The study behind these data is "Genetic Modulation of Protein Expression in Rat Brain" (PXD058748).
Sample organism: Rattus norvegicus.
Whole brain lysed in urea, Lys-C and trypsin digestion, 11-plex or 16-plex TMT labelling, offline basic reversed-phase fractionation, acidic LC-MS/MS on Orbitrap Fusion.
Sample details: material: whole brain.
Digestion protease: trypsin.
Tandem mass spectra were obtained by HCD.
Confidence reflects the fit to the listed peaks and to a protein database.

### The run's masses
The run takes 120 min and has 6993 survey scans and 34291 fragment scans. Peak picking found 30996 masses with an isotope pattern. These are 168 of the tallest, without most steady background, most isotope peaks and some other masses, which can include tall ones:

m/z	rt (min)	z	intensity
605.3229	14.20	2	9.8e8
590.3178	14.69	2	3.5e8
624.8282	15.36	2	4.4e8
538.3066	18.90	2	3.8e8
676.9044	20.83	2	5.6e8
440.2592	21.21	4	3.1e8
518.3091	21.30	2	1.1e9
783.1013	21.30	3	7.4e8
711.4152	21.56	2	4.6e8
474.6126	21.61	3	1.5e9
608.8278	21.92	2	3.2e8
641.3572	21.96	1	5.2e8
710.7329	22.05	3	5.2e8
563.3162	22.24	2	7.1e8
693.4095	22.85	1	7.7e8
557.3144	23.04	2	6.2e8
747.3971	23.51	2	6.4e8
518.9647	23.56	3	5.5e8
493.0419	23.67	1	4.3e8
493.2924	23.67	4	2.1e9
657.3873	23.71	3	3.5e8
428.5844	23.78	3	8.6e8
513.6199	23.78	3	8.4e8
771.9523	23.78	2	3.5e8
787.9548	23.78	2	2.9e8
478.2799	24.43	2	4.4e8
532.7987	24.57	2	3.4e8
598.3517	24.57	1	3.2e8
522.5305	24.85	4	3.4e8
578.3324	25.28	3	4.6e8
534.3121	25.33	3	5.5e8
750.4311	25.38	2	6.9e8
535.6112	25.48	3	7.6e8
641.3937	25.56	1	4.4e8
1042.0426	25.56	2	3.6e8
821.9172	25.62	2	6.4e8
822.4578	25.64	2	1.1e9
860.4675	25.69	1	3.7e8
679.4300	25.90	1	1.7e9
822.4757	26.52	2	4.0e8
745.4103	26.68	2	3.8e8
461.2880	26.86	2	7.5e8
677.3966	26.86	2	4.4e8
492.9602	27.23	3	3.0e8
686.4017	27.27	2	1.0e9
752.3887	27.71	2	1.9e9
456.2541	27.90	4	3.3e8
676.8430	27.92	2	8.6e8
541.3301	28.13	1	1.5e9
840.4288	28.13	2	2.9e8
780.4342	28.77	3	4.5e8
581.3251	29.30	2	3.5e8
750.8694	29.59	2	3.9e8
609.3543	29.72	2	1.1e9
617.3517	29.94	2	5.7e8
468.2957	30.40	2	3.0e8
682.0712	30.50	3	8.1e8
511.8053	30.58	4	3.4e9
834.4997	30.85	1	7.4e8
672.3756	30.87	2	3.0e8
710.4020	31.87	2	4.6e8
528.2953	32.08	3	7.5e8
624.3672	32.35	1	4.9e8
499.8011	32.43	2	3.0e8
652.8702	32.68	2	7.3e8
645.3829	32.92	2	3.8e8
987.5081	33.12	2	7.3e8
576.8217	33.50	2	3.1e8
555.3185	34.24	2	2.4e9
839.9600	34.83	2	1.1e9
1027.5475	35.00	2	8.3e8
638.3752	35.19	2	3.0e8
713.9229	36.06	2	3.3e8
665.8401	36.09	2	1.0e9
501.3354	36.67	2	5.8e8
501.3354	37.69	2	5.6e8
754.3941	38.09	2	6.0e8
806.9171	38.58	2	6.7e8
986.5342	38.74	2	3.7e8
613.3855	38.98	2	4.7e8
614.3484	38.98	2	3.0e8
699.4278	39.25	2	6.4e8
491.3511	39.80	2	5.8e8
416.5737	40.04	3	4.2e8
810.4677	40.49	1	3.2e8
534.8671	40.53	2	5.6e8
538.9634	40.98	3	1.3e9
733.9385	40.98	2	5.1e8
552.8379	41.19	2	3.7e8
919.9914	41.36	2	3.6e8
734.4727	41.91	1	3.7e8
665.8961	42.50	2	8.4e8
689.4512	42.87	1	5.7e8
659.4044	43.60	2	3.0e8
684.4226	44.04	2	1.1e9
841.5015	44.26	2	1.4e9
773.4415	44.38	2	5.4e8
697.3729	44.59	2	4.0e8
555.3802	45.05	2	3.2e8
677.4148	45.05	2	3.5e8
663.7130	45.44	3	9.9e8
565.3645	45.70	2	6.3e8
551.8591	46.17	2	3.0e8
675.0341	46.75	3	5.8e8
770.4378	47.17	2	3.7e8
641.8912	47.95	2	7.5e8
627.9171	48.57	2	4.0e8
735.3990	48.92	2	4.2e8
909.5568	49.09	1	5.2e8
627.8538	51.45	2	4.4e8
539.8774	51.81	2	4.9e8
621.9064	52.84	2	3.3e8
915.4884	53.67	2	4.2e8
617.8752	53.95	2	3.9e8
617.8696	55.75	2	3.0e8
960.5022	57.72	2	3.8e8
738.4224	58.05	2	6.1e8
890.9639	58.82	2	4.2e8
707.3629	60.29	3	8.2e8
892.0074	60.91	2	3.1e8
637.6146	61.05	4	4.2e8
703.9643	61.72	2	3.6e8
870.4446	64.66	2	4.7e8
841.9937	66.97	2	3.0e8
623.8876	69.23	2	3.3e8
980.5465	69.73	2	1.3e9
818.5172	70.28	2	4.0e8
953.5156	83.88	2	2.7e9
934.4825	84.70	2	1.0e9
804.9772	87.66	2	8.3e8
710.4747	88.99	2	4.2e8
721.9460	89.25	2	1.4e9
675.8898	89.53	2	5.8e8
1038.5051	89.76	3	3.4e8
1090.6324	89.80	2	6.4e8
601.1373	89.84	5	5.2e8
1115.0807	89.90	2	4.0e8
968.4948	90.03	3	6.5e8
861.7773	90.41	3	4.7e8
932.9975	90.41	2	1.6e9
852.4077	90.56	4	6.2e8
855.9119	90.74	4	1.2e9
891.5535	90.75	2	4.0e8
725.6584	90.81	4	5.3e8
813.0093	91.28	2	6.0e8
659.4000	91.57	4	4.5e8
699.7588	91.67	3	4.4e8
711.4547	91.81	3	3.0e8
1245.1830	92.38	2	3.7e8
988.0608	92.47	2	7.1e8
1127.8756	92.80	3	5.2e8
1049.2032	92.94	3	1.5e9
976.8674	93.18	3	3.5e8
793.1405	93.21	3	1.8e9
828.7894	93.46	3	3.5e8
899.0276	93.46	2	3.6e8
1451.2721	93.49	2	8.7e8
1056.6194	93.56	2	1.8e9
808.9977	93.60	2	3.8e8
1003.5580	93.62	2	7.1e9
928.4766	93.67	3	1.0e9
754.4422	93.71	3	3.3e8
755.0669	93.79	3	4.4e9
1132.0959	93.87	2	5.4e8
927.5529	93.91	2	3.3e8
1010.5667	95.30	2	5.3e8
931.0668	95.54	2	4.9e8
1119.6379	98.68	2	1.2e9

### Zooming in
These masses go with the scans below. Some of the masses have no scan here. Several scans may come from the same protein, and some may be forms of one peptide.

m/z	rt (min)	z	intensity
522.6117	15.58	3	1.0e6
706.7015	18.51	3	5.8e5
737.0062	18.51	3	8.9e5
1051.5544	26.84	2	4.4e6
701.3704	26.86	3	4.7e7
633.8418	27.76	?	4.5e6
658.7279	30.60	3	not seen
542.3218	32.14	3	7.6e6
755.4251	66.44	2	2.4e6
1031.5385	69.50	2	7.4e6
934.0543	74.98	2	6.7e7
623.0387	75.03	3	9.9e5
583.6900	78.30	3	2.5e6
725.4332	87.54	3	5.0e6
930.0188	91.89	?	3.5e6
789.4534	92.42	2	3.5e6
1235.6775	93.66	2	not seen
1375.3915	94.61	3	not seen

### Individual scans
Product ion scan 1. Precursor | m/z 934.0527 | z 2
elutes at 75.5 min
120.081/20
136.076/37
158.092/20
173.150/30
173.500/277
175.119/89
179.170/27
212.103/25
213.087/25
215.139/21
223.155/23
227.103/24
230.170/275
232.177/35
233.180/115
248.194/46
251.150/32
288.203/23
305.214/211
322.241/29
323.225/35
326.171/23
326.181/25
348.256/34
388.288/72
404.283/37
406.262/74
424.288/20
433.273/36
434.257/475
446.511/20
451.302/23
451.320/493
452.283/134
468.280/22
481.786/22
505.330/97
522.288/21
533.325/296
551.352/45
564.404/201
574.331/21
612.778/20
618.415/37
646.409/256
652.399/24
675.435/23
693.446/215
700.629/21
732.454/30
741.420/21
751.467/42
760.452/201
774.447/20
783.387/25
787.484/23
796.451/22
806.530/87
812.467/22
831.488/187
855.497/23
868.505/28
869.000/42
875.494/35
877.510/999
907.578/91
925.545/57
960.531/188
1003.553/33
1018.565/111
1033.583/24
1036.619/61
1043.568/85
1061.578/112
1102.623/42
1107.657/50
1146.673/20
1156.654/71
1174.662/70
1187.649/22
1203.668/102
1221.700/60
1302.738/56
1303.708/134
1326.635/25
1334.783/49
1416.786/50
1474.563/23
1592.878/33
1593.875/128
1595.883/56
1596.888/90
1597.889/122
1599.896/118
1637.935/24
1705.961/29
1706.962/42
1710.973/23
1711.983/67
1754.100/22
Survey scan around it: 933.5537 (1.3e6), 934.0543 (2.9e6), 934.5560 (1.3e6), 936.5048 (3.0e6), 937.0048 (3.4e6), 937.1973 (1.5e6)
Putative IDs: {"(+304.21)-EVLNAETIEIK(+304.21)": 0.99}
Explained peaks:
m/z 215.139: internal TI
m/z 305.214: tag ion
m/z 406.262: a1
m/z 434.257: b1
m/z 451.320: y1
m/z 505.330: a2
m/z 533.325: b2
m/z 564.404: y2
m/z 618.415: a3
m/z 646.409: b3
m/z 675.435: y3-H2O
m/z 693.446: y3
m/z 732.454: a4
m/z 760.452: b4
m/z 806.530: y4
m/z 831.488: b5
m/z 907.578: y5
m/z 925.545: prec-NH3++
m/z 960.531: b6
m/z 1033.583: a7
m/z 1036.619: y6
m/z 1043.568: b7-H2O
m/z 1061.578: b7
m/z 1107.657: y7
m/z 1146.673: a8
m/z 1156.654: b8-H2O
m/z 1174.662: b8
m/z 1221.700: y8
m/z 1303.708: b9
m/z 1334.783: y9
m/z 1416.786: b10

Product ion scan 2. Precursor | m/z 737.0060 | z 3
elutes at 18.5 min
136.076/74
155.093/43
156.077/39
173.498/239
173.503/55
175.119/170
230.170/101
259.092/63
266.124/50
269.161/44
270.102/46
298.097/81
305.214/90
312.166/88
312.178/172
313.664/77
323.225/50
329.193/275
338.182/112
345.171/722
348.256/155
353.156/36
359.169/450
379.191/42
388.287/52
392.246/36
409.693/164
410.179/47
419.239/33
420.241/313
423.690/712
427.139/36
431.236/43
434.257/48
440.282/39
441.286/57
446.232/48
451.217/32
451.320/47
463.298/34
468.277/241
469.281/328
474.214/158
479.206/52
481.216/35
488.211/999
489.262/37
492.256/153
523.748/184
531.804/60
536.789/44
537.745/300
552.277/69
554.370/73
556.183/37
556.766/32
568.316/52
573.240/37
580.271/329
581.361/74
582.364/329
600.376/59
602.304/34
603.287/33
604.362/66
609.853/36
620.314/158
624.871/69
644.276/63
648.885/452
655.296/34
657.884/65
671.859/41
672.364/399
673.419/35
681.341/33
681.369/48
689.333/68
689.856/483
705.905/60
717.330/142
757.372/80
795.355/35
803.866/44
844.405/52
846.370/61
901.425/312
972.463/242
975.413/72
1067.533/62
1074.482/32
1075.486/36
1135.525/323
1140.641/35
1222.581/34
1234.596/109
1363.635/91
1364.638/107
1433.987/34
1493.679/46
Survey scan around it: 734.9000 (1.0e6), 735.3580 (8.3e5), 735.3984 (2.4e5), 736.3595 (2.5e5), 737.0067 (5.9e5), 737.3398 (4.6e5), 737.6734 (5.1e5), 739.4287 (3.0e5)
Putative IDs: {"(+304.21)-DC(+57.02)HEEVYAGSHQYPGR": 0.99}
Explained peaks:
m/z 136.076: imm. Y
m/z 175.119: y1
m/z 259.092: internal EE
m/z 266.124: internal HQ
m/z 270.102: internal C(+57.02)H-CO
m/z 298.097: internal C(+57.02)H
m/z 305.214: tag ion
m/z 312.166: y3-NH3
m/z 329.193: y3
m/z 353.156: internal SHQ
m/z 359.169: b3++
m/z 379.191: y6++
m/z 392.246: a1
m/z 410.179: internal GSHQ
m/z 420.241: b1
m/z 423.690: b4++
m/z 427.139: internal C(+57.02)HE
m/z 451.217: y8++
m/z 479.206: b5-H2O++
m/z 488.211: b5++
m/z 492.256: y4
m/z 537.745: b6++
m/z 552.277: a2
m/z 556.183: internal C(+57.02)HEE
m/z 580.271: b2
m/z 603.287: y5-NH3
m/z 620.314: y5
m/z 689.333: a3
m/z 717.330: b3
m/z 757.372: y6
m/z 795.355: b11++
m/z 844.405: y7
m/z 846.370: b4
m/z 901.425: y8
m/z 972.463: y9
m/z 975.413: b5
m/z 1074.482: b6
m/z 1075.486: b6 M+1
m/z 1135.525: y10
m/z 1234.596: y11
m/z 1363.635: y12
m/z 1364.638: y12 M+1

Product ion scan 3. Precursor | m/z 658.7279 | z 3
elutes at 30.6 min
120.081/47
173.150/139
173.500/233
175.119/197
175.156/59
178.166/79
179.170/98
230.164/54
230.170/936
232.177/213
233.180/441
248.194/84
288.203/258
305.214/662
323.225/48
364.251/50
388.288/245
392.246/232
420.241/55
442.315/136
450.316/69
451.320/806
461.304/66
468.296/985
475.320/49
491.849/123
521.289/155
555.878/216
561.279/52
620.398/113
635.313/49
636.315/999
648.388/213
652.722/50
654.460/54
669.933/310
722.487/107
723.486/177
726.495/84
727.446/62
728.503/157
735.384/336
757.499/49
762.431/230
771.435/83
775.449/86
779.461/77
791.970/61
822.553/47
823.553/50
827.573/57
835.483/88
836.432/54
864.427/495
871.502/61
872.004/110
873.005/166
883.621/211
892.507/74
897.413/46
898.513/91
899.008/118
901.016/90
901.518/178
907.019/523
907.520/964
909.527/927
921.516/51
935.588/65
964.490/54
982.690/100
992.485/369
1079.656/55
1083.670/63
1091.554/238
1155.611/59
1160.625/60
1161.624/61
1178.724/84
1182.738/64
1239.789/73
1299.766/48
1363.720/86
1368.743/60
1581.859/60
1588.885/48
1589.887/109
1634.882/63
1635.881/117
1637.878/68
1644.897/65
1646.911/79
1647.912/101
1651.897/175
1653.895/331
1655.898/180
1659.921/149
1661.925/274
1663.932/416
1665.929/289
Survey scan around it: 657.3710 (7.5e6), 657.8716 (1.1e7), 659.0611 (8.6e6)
Putative IDs: {"(+304.21)-SEDVEQVK(+304.21)K(+304.21)": 0.99}
Explained peaks:
m/z 305.214: tag ion
m/z 364.251: a1
m/z 392.246: b1
m/z 442.315: y2++
m/z 451.320: y1
m/z 491.849: y3++
m/z 521.289: b2
m/z 555.878: y4++
m/z 620.398: y5++
m/z 636.315: b3
m/z 652.722: prec-H2O+++
m/z 669.933: y6++
m/z 727.446: y7++
m/z 735.384: b4
m/z 762.431: b8++
m/z 791.970: y8++
m/z 836.432: a5
m/z 864.427: b5
m/z 883.621: y2
m/z 964.490: a6
m/z 982.690: y3
m/z 992.485: b6
m/z 1091.554: b7
m/z 1239.789: y5

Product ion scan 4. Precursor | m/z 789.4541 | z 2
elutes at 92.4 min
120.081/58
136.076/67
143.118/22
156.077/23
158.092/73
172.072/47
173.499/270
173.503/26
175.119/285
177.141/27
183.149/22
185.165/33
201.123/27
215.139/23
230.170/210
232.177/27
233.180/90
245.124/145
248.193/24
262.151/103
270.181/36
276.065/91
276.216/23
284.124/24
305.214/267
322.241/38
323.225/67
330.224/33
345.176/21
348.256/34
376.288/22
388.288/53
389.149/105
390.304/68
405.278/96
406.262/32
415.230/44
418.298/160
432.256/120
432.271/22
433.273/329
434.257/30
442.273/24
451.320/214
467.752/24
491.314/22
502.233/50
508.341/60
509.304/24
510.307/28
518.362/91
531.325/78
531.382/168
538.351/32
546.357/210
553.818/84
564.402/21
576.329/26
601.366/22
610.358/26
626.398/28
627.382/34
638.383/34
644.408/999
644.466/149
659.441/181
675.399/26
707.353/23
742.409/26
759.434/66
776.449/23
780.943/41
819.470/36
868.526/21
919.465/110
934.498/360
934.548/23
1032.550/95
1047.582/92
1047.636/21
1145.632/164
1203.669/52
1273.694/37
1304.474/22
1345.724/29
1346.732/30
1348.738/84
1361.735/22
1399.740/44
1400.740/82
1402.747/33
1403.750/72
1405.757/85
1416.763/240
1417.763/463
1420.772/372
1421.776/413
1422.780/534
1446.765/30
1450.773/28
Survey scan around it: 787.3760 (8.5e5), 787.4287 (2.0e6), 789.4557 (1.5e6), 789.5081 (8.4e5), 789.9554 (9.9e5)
Putative IDs: {"(+304.21)-QLLC(+57.02)DLVGISR": 0.99}
Explained peaks:
m/z 158.092: y1-NH3
m/z 175.119: y1
m/z 245.124: y2-NH3
m/z 262.151: y2
m/z 270.181: internal LVG
m/z 305.214: tag ion
m/z 389.149: internal LC(+57.02)D
m/z 405.278: a1
m/z 415.230: y4-NH3
m/z 432.256: y4
m/z 433.273: b1
m/z 502.233: internal LLC(+57.02)D
m/z 518.362: a2
m/z 531.325: y5
m/z 546.357: b2
m/z 626.398: y6-H2O
m/z 627.382: y6-NH3
m/z 644.408: y6
m/z 659.441: b3
m/z 742.409: y7-NH3
m/z 759.434: y7
m/z 780.943: prec-NH3++
m/z 819.470: b4
m/z 919.465: y8
m/z 934.498: b5
m/z 1032.550: y9
m/z 1047.582: b6
m/z 1145.632: y10
m/z 1203.669: b8

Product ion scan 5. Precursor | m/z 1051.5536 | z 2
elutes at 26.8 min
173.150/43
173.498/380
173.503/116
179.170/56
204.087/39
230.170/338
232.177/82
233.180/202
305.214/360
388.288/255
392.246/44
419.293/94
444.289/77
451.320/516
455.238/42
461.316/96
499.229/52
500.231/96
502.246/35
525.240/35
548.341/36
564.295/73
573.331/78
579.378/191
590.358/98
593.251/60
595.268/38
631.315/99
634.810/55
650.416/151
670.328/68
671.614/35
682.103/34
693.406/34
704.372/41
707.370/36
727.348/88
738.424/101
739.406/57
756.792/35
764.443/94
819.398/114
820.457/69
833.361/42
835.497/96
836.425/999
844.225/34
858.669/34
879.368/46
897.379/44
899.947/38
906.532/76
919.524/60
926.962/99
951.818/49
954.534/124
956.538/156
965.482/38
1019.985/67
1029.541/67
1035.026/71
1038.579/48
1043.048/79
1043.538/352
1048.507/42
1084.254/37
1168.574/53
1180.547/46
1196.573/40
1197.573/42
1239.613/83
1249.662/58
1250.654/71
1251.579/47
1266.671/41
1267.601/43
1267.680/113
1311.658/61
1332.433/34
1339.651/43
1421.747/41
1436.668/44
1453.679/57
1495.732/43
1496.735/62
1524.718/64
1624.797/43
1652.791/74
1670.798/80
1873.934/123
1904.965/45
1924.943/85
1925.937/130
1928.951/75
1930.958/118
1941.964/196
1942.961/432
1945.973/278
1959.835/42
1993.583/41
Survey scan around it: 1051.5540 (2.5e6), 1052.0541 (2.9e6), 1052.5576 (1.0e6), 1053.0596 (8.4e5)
Putative IDs: {"(+304.21)-REMDQTMAANAQK(+304.21)": 0.99}
Explained peaks:
m/z 305.214: tag ion
m/z 451.320: y1
m/z 461.316: b1
m/z 573.331: b2-NH3
m/z 579.378: y2
m/z 590.358: b2
m/z 650.416: y3
m/z 693.406: a3
m/z 704.372: b3-NH3
m/z 819.398: b4-NH3
m/z 835.497: y5
m/z 836.425: b4
m/z 906.532: y6
m/z 1043.048: prec-NH3++
m/z 1048.507: b6-NH3
m/z 1168.574: a7
m/z 1196.573: b7
m/z 1197.573: b7 M+1
m/z 1239.613: a8
m/z 1249.662: y9-NH3
m/z 1266.671: y9
m/z 1267.601: b8
m/z 1495.732: y11-NH3
m/z 1496.735: y11-NH3 M+1

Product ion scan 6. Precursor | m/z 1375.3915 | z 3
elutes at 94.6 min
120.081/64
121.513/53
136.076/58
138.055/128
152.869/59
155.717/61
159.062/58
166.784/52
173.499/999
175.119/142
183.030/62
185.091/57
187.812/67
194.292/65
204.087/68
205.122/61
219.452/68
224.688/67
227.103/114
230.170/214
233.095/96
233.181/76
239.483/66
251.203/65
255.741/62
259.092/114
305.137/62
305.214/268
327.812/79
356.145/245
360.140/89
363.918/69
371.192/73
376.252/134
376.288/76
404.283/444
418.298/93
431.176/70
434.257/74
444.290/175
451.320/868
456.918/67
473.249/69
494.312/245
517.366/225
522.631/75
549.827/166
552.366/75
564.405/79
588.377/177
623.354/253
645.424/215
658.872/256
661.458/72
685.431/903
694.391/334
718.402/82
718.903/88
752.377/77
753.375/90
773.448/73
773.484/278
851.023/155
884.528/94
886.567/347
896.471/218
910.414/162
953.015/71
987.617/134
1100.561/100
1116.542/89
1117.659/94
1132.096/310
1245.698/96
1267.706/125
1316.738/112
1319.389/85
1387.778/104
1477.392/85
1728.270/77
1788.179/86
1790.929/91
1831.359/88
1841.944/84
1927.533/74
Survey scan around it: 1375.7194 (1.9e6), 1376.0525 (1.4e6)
Putative IDs: {"(+304.21)-VLQQLTEEAALDEASGFNIPEEPAPASQAQPHK(+304.21)": 0.99}
Explained peaks:
m/z 120.081: imm. F
m/z 305.214: tag ion
m/z 356.145: internal PEE
m/z 360.140: internal TEE
m/z 371.192: internal AALD
m/z 376.288: a1
m/z 404.283: b1
m/z 431.176: internal TEEA
m/z 434.257: y5-NH3++
m/z 451.320: y1
m/z 517.366: b2
m/z 588.377: y2
m/z 645.424: b3
m/z 685.431: y3
m/z 718.402: y11++
m/z 718.903: y11++ M+1
m/z 773.484: b4
m/z 884.528: y5
m/z 886.567: b5
m/z 987.617: b6
m/z 1245.698: b8
m/z 1267.706: y9
m/z 1316.738: b9
m/z 1387.778: b10
m/z 1790.929: y14

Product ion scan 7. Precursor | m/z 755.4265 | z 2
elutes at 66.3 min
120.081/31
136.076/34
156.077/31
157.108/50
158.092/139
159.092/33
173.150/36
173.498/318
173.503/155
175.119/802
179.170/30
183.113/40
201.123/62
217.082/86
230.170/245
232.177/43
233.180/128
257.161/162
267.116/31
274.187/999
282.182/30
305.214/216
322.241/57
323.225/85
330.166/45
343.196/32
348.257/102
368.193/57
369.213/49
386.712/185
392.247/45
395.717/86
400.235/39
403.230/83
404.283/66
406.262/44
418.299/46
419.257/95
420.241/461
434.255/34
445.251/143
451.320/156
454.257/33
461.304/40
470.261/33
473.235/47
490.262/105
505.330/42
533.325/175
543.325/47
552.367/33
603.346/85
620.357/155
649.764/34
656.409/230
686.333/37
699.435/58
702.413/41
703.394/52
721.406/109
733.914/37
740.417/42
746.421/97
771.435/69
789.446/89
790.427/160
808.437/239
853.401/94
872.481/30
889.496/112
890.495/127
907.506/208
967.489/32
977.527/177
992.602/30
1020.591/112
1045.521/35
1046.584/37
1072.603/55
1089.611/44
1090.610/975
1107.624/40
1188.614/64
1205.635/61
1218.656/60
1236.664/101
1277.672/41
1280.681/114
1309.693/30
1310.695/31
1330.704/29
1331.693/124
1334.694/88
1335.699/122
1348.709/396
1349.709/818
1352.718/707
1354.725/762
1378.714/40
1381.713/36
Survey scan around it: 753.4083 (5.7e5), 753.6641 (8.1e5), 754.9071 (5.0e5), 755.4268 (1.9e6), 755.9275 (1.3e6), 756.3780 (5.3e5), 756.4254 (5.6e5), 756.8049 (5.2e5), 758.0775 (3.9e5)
Putative IDs: {"(+304.21)-DLSTSVLSEVR": 0.99}
Explained peaks:
m/z 157.108: y1-H2O
m/z 158.092: y1-NH3
m/z 175.119: y1
m/z 183.113: internal LS-H2O
m/z 201.123: internal LS
m/z 217.082: internal SE
m/z 257.161: y2-NH3
m/z 274.187: y2
m/z 305.214: tag ion
m/z 330.166: internal LSE
m/z 343.196: y6-NH3++
m/z 386.712: y7-NH3++
m/z 392.247: a1
m/z 403.230: y3
m/z 420.241: b1
m/z 473.235: y4-NH3
m/z 490.262: y4
m/z 505.330: a2
m/z 533.325: b2
m/z 603.346: y5
m/z 620.357: b3
m/z 702.413: y6
m/z 703.394: b4-H2O
m/z 721.406: b4
m/z 746.421: prec-H2O++
m/z 771.435: y7-H2O
m/z 789.446: y7
m/z 790.427: b5-H2O
m/z 808.437: b5
m/z 872.481: y8-H2O
m/z 889.496: b6-H2O
m/z 890.495: y8
m/z 907.506: b6
m/z 977.527: y9
m/z 1020.591: b7
m/z 1072.603: y10-H2O
m/z 1089.611: b8-H2O
m/z 1090.610: y10
m/z 1107.624: b8
m/z 1218.656: b9-H2O
m/z 1236.664: b9

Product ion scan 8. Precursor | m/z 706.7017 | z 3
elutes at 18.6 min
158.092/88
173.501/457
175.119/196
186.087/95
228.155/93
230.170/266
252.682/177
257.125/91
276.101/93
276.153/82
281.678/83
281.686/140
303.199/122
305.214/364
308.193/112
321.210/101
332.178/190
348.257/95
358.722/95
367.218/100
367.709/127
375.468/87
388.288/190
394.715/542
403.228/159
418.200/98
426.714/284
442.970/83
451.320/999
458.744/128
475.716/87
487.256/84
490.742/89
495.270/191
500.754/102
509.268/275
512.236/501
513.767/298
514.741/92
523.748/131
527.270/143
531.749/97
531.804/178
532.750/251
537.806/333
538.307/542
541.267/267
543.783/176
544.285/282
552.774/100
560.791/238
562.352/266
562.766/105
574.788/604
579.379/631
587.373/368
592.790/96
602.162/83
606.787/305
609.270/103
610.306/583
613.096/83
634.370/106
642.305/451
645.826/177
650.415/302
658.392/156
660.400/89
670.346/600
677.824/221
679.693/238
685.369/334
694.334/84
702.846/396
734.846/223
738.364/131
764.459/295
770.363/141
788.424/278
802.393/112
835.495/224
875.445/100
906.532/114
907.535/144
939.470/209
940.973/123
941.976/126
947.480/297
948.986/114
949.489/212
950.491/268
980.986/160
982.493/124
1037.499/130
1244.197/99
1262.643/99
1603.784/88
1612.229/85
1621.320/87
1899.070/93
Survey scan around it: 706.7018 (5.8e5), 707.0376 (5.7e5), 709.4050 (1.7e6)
Relative to scan 5, the neutral mass is about 15.99 Da heavier. Recurring here: scan 5's y1, y2, y3, y5 and y6.
Putative IDs: {"(+304.21)-REM(+15.99)DQTMAANAQK(+304.21)": 0.99}
Explained peaks:
m/z 257.125: internal AAN
m/z 281.678: y2-NH3++
m/z 305.214: tag ion
m/z 418.200: b4-NH3++
m/z 426.714: b4++
m/z 451.320: y1
m/z 490.742: b5++
m/z 532.750: b6-NH3++
m/z 541.267: b6++
m/z 579.379: y2
m/z 606.787: b7++
m/z 642.305: b8++
m/z 650.415: y3
m/z 677.824: b9++
m/z 685.369: prec-CH4SO+++
m/z 734.846: b10++
m/z 764.459: y4
m/z 770.363: b11++
m/z 788.424: b4-CH4SO
m/z 835.495: y5
m/z 906.532: y6
m/z 1603.784: b12-CH4SO

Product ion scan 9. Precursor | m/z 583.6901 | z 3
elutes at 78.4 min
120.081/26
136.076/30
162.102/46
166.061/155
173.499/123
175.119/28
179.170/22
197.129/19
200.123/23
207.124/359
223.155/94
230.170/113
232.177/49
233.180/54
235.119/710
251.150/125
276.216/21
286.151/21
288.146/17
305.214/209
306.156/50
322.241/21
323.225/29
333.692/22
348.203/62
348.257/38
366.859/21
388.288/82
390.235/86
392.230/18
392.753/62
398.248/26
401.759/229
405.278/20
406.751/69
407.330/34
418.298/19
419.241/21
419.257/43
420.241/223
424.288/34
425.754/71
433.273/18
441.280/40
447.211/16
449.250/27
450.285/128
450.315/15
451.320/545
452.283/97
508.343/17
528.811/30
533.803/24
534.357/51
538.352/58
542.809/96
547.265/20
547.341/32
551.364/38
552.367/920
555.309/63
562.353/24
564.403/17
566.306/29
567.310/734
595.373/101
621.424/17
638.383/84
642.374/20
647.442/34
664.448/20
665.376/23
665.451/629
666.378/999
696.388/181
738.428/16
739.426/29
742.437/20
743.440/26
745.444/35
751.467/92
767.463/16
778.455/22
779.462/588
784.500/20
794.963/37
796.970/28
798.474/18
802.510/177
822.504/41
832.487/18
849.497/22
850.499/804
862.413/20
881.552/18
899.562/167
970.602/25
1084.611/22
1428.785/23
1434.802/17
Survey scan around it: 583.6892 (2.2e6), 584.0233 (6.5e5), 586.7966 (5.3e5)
Putative IDs: {"(+304.21)-FDVLAPHLTK(+304.21)": 0.99}
Explained peaks:
m/z 120.081: imm. F
m/z 207.124: internal PH-CO
m/z 223.155: internal HL-CO
m/z 235.119: internal PH
m/z 251.150: internal HL
m/z 305.214: tag ion
m/z 306.156: internal APH
m/z 348.203: internal PHL
m/z 392.753: y4-H2O++
m/z 401.759: y4++
m/z 419.241: internal LAPH
m/z 424.288: a1
m/z 441.280: y5-H2O++
m/z 449.250: internal PHLT
m/z 450.285: y5++
m/z 451.320: y1
m/z 452.283: b1
m/z 533.803: b7-H2O++
m/z 534.357: y2-H2O
m/z 542.809: b7++
m/z 552.367: y2
m/z 567.310: b2
m/z 638.383: a3
m/z 647.442: y3-H2O
m/z 665.451: y3
m/z 666.378: b3
m/z 751.467: a4
m/z 779.462: b4
m/z 784.500: y4-H2O
m/z 802.510: y4
m/z 822.504: a5
m/z 832.487: b5-H2O
m/z 850.499: b5
m/z 881.552: y5-H2O
m/z 899.562: y5
m/z 970.602: y6
m/z 1084.611: b7

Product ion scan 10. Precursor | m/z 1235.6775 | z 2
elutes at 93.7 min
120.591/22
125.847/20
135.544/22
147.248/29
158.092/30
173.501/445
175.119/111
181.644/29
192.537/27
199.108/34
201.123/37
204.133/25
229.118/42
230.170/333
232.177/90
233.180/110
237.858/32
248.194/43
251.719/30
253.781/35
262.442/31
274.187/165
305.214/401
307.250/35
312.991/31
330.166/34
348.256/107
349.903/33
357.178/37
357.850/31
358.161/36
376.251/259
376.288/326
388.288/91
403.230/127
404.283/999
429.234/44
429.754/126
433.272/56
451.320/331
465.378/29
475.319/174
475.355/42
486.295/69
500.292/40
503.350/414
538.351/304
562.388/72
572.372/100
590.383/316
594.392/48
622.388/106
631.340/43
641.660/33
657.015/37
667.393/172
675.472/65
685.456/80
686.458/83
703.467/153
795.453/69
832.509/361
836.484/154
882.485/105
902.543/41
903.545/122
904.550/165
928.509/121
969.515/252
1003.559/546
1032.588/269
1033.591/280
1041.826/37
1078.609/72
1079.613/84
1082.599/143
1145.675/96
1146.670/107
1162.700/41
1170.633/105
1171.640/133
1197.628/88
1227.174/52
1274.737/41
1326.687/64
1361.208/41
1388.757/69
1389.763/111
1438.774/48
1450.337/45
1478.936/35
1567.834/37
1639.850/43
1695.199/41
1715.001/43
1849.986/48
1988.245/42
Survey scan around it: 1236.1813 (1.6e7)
Putative IDs: {"(+304.21)-VVSLEAELQDISSQESK(+304.21)": 0.99}
Explained peaks:
m/z 201.123: internal SL
m/z 229.118: internal DI
m/z 305.214: tag ion
m/z 330.166: internal SLE
m/z 357.178: internal LQD
m/z 376.288: a1
m/z 404.283: b1
m/z 429.234: internal VSLE
m/z 451.320: y1
m/z 475.355: a2
m/z 503.350: b2
m/z 538.351: y2
m/z 562.388: a3
m/z 572.372: b3-H2O
m/z 590.383: b3
m/z 667.393: y3
m/z 675.472: a4
m/z 685.456: b4-H2O
m/z 703.467: b4
m/z 795.453: y4
m/z 832.509: b5
m/z 882.485: y5
m/z 903.545: b6
m/z 969.515: y6
m/z 1032.588: b7
m/z 1033.591: b7 M+1
m/z 1082.599: y7
m/z 1145.675: b8
m/z 1146.670: b8 M+1
m/z 1197.628: y8
m/z 1227.174: prec-NH3++
m/z 1388.757: b10
m/z 1389.763: b10 M+1
m/z 1438.774: y10

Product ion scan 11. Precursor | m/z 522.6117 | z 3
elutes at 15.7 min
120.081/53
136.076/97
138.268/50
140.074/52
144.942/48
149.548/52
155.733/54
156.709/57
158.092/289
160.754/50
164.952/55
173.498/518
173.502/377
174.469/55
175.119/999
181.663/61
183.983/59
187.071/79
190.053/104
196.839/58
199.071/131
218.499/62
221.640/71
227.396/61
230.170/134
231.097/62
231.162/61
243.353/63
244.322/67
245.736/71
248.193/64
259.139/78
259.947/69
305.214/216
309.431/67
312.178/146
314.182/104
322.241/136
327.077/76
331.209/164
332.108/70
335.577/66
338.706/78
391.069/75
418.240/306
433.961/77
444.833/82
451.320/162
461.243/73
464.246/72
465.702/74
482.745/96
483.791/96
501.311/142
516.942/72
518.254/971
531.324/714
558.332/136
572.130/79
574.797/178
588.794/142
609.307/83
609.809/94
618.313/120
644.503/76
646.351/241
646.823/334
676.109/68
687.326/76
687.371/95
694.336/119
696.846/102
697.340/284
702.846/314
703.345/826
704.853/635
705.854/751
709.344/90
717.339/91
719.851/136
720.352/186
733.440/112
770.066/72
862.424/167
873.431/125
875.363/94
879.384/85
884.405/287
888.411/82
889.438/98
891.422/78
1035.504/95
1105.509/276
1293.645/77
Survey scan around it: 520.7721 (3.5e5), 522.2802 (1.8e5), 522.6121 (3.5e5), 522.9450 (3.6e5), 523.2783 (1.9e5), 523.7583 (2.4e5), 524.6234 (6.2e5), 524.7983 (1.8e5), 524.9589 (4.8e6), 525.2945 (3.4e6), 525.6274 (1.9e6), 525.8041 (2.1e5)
Putative IDs: {"(+304.21)-RGGESEDISGVR": 0.99}
Explained peaks:
m/z 158.092: y1-NH3
m/z 175.119: y1
m/z 231.162: b1++
m/z 305.214: tag ion
m/z 314.182: y3-NH3
m/z 331.209: y3
m/z 332.108: internal SED
m/z 418.240: y4
m/z 501.311: b2-NH3
m/z 518.254: b7++
m/z 531.324: y5
m/z 558.332: b3-NH3
m/z 574.797: b8++
m/z 609.307: b9-H2O++
m/z 609.809: b9-H2O++ M+1
m/z 618.313: b9++
m/z 646.351: y6
m/z 646.823: b10++
m/z 687.371: b4-NH3
m/z 862.424: y8
m/z 1035.504: b7
m/z 1105.509: y11

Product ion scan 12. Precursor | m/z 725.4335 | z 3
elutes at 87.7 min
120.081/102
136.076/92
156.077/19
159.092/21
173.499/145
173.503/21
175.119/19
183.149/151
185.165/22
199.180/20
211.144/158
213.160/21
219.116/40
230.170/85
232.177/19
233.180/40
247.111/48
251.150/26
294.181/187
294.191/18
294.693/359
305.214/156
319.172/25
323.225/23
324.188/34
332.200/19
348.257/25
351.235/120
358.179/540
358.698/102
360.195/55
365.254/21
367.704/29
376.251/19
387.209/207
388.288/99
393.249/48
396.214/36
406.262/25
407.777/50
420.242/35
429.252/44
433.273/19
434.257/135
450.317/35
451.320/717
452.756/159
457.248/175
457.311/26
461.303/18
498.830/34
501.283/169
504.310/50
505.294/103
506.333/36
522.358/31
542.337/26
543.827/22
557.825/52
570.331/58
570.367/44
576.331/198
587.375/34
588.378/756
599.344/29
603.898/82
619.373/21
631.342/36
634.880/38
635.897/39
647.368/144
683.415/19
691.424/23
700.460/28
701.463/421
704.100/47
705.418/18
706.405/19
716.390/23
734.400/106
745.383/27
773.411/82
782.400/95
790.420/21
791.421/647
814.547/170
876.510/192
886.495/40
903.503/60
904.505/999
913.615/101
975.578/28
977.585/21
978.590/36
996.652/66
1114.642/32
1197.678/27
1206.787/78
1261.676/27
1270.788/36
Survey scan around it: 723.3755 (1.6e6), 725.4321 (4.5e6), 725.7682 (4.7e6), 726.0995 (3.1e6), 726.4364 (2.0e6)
Putative IDs: {"(+304.21)-EAAASGLPLM(+15.99)VIIHK(+304.21)": 0.99}
Explained peaks:
m/z 183.149: internal LP-CO
m/z 185.165: internal VI-CO
m/z 211.144: internal LP
m/z 213.160: internal VI
m/z 219.116: internal M(+15.99)V-CO
m/z 247.111: internal M(+15.99)V
m/z 251.150: internal IH
m/z 294.693: y2++
m/z 305.214: tag ion
m/z 351.235: y3++
m/z 358.179: internal PLM(+15.99)
m/z 360.195: internal LM(+15.99)V
m/z 406.262: a1
m/z 407.777: y4++
m/z 434.257: b1
m/z 451.320: y1
m/z 457.248: internal PLM(+15.99)V
m/z 457.311: y5++
m/z 505.294: b2
m/z 570.331: internal PLM(+15.99)VI
m/z 570.367: y2-H2O
m/z 576.331: b3
m/z 587.375: y7++
m/z 588.378: y2
m/z 603.898: y8-CH4SO++
m/z 619.373: a4
m/z 635.897: y8++
m/z 647.368: b4
m/z 683.415: internal PLM(+15.99)VII
m/z 701.463: y3
m/z 704.100: prec-CH4SO+++
m/z 706.405: a5
m/z 716.390: b5-H2O
m/z 734.400: b5
m/z 773.411: b6-H2O
m/z 791.421: b6
m/z 814.547: y4
m/z 876.510: a7
m/z 886.495: b7-H2O
m/z 904.505: b7
m/z 913.615: y5
m/z 996.652: y6-CH4SO
m/z 1114.642: b9
m/z 1197.678: b10-CH4SO
m/z 1206.787: y8-CH4SO
m/z 1261.676: b10
m/z 1270.788: y8

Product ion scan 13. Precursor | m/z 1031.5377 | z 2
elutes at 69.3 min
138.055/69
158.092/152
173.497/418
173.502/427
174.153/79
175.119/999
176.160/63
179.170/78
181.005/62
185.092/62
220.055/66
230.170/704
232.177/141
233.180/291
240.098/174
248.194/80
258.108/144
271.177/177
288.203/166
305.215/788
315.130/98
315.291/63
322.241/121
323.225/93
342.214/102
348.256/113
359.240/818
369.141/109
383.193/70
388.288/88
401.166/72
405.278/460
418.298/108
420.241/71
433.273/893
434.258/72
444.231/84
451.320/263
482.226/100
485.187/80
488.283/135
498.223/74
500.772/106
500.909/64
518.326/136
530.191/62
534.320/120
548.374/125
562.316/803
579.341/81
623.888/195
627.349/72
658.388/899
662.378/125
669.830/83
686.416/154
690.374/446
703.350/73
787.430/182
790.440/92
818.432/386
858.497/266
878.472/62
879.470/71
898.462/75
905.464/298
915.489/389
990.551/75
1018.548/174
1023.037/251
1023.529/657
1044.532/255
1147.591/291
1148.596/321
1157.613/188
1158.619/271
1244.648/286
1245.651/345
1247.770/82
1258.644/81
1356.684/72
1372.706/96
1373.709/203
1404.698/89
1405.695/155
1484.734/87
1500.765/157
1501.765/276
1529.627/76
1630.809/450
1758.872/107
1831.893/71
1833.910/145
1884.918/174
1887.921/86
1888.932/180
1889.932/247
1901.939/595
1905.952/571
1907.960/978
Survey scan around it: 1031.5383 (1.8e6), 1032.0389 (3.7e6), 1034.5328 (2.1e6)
Putative IDs: {"(+304.21)-QEQQSLEQEGLEALR": 0.99}
Explained peaks:
m/z 158.092: y1-NH3
m/z 175.119: y1
m/z 240.098: internal EQ-H2O
m/z 258.108: internal EQ
m/z 271.177: y2-NH3
m/z 288.203: y2
m/z 305.215: tag ion
m/z 315.130: internal QEG
m/z 342.214: y3-NH3
m/z 359.240: y3
m/z 405.278: a1
m/z 433.273: b1
m/z 488.283: y4
m/z 534.320: a2
m/z 562.316: b2
m/z 658.388: y6
m/z 662.378: a3
m/z 690.374: b3
m/z 787.430: y7
m/z 790.440: a4
m/z 818.432: b4
m/z 898.462: y8-NH3
m/z 905.464: b5
m/z 915.489: y8
m/z 990.551: a6
m/z 1018.548: b6
m/z 1044.532: y9
m/z 1147.591: b7
m/z 1148.596: b7 M+1
m/z 1157.613: y10
m/z 1244.648: y11
m/z 1245.651: y11 M+1
m/z 1372.706: y12
m/z 1404.698: b9
m/z 1500.765: y13
m/z 1501.765: y13 M+1

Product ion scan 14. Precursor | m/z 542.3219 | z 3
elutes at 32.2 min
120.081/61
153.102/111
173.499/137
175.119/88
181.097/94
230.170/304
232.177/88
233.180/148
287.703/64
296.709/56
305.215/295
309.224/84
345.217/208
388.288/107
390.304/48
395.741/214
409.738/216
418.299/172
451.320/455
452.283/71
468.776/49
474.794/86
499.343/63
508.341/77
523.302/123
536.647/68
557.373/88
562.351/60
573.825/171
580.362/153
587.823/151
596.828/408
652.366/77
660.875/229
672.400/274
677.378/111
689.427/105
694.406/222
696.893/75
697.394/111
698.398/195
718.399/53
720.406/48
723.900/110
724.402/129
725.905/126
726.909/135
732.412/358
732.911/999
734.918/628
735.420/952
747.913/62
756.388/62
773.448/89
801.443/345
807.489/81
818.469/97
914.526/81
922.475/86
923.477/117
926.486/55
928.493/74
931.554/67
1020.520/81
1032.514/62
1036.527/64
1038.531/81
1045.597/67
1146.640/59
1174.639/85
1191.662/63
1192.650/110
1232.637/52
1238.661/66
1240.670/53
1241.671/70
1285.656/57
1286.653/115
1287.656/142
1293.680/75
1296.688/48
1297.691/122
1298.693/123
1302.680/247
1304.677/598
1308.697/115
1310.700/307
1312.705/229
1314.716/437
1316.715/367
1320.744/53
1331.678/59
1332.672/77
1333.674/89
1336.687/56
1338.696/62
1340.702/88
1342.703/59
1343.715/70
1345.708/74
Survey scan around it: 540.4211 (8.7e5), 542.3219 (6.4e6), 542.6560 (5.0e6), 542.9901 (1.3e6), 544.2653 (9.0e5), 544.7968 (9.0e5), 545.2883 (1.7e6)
Putative IDs: {"(+304.21)-LRDEINEK(+304.21)": 0.99}
Explained peaks:
m/z 287.703: b2++
m/z 305.215: tag ion
m/z 345.217: b3++
m/z 390.304: a1
m/z 409.738: b4++
m/z 418.299: b1
m/z 451.320: y1
m/z 523.302: b6++
m/z 536.647: prec-NH3+++
m/z 557.373: b2-NH3
m/z 562.351: y2-H2O
m/z 580.362: y2
m/z 587.823: b7++
m/z 672.400: b3-NH3
m/z 677.378: y3-NH3
m/z 689.427: b3
m/z 694.406: y3
m/z 801.443: b4-NH3
m/z 807.489: y4
m/z 818.469: b4
m/z 914.526: b5-NH3
m/z 931.554: b5
m/z 1045.597: b6
m/z 1146.640: a7
m/z 1174.639: b7

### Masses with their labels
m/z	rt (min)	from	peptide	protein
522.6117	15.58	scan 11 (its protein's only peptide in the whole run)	(+304.21)-RGGESEDISGVR	Acbd5 (rests on one peptide)
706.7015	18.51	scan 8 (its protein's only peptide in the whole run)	(+304.21)-REM(+15.99)DQTMAANAQK(+304.21)	Cmpk1 (rests on one peptide)
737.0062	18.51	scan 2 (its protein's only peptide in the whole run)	(+304.21)-DC(+57.02)HEEVYAGSHQYPGR	Acbd3 (rests on one peptide)
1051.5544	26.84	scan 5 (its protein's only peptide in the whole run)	(+304.21)-REMDQTMAANAQK(+304.21)	Cmpk1 (rests on one peptide)
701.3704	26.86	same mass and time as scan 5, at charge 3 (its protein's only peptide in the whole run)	(+304.21)-REMDQTMAANAQK(+304.21)	Cmpk1 (rests on one peptide)
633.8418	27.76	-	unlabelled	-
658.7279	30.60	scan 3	(+304.21)-SEDVEQVK(+304.21)K(+304.21)	Stx1b
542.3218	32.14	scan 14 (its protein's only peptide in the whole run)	(+304.21)-LRDEINEK(+304.21)	Kif5a (rests on one peptide)
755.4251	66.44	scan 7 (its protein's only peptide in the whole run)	(+304.21)-DLSTSVLSEVR	Irgm (rests on one peptide)
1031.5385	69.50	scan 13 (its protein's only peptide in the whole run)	(+304.21)-QEQQSLEQEGLEALR	Scrn2 (rests on one peptide)
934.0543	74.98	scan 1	(+304.21)-EVLNAETIEIK(+304.21)	Ncam2
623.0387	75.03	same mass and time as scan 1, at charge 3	(+304.21)-EVLNAETIEIK(+304.21)	Ncam2
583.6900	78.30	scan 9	(+304.21)-FDVLAPHLTK(+304.21)	Myo18a
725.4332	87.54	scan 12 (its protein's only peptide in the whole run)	(+304.21)-EAAASGLPLM(+15.99)VIIHK(+304.21)	Txndc12 (rests on one peptide)
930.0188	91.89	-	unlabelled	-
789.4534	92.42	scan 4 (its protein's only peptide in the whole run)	(+304.21)-QLLC(+57.02)DLVGISR	Aass (rests on one peptide)
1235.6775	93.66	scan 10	(+304.21)-VVSLEAELQDISSQESK(+304.21)	Myo18a
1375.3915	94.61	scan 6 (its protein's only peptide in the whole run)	(+304.21)-VLQQLTEEAALDEASGFNIPEEPAPASQAQPHK(+304.21)	Zfyve19 (rests on one peptide)

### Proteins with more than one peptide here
- Scans 9 and 10: 2 peptides of Unconventional myosin-XVIIIa (Myo18a, D3ZFD0). These scans cover residues 1115-1124 and 1506-1522 of its 2044 residues.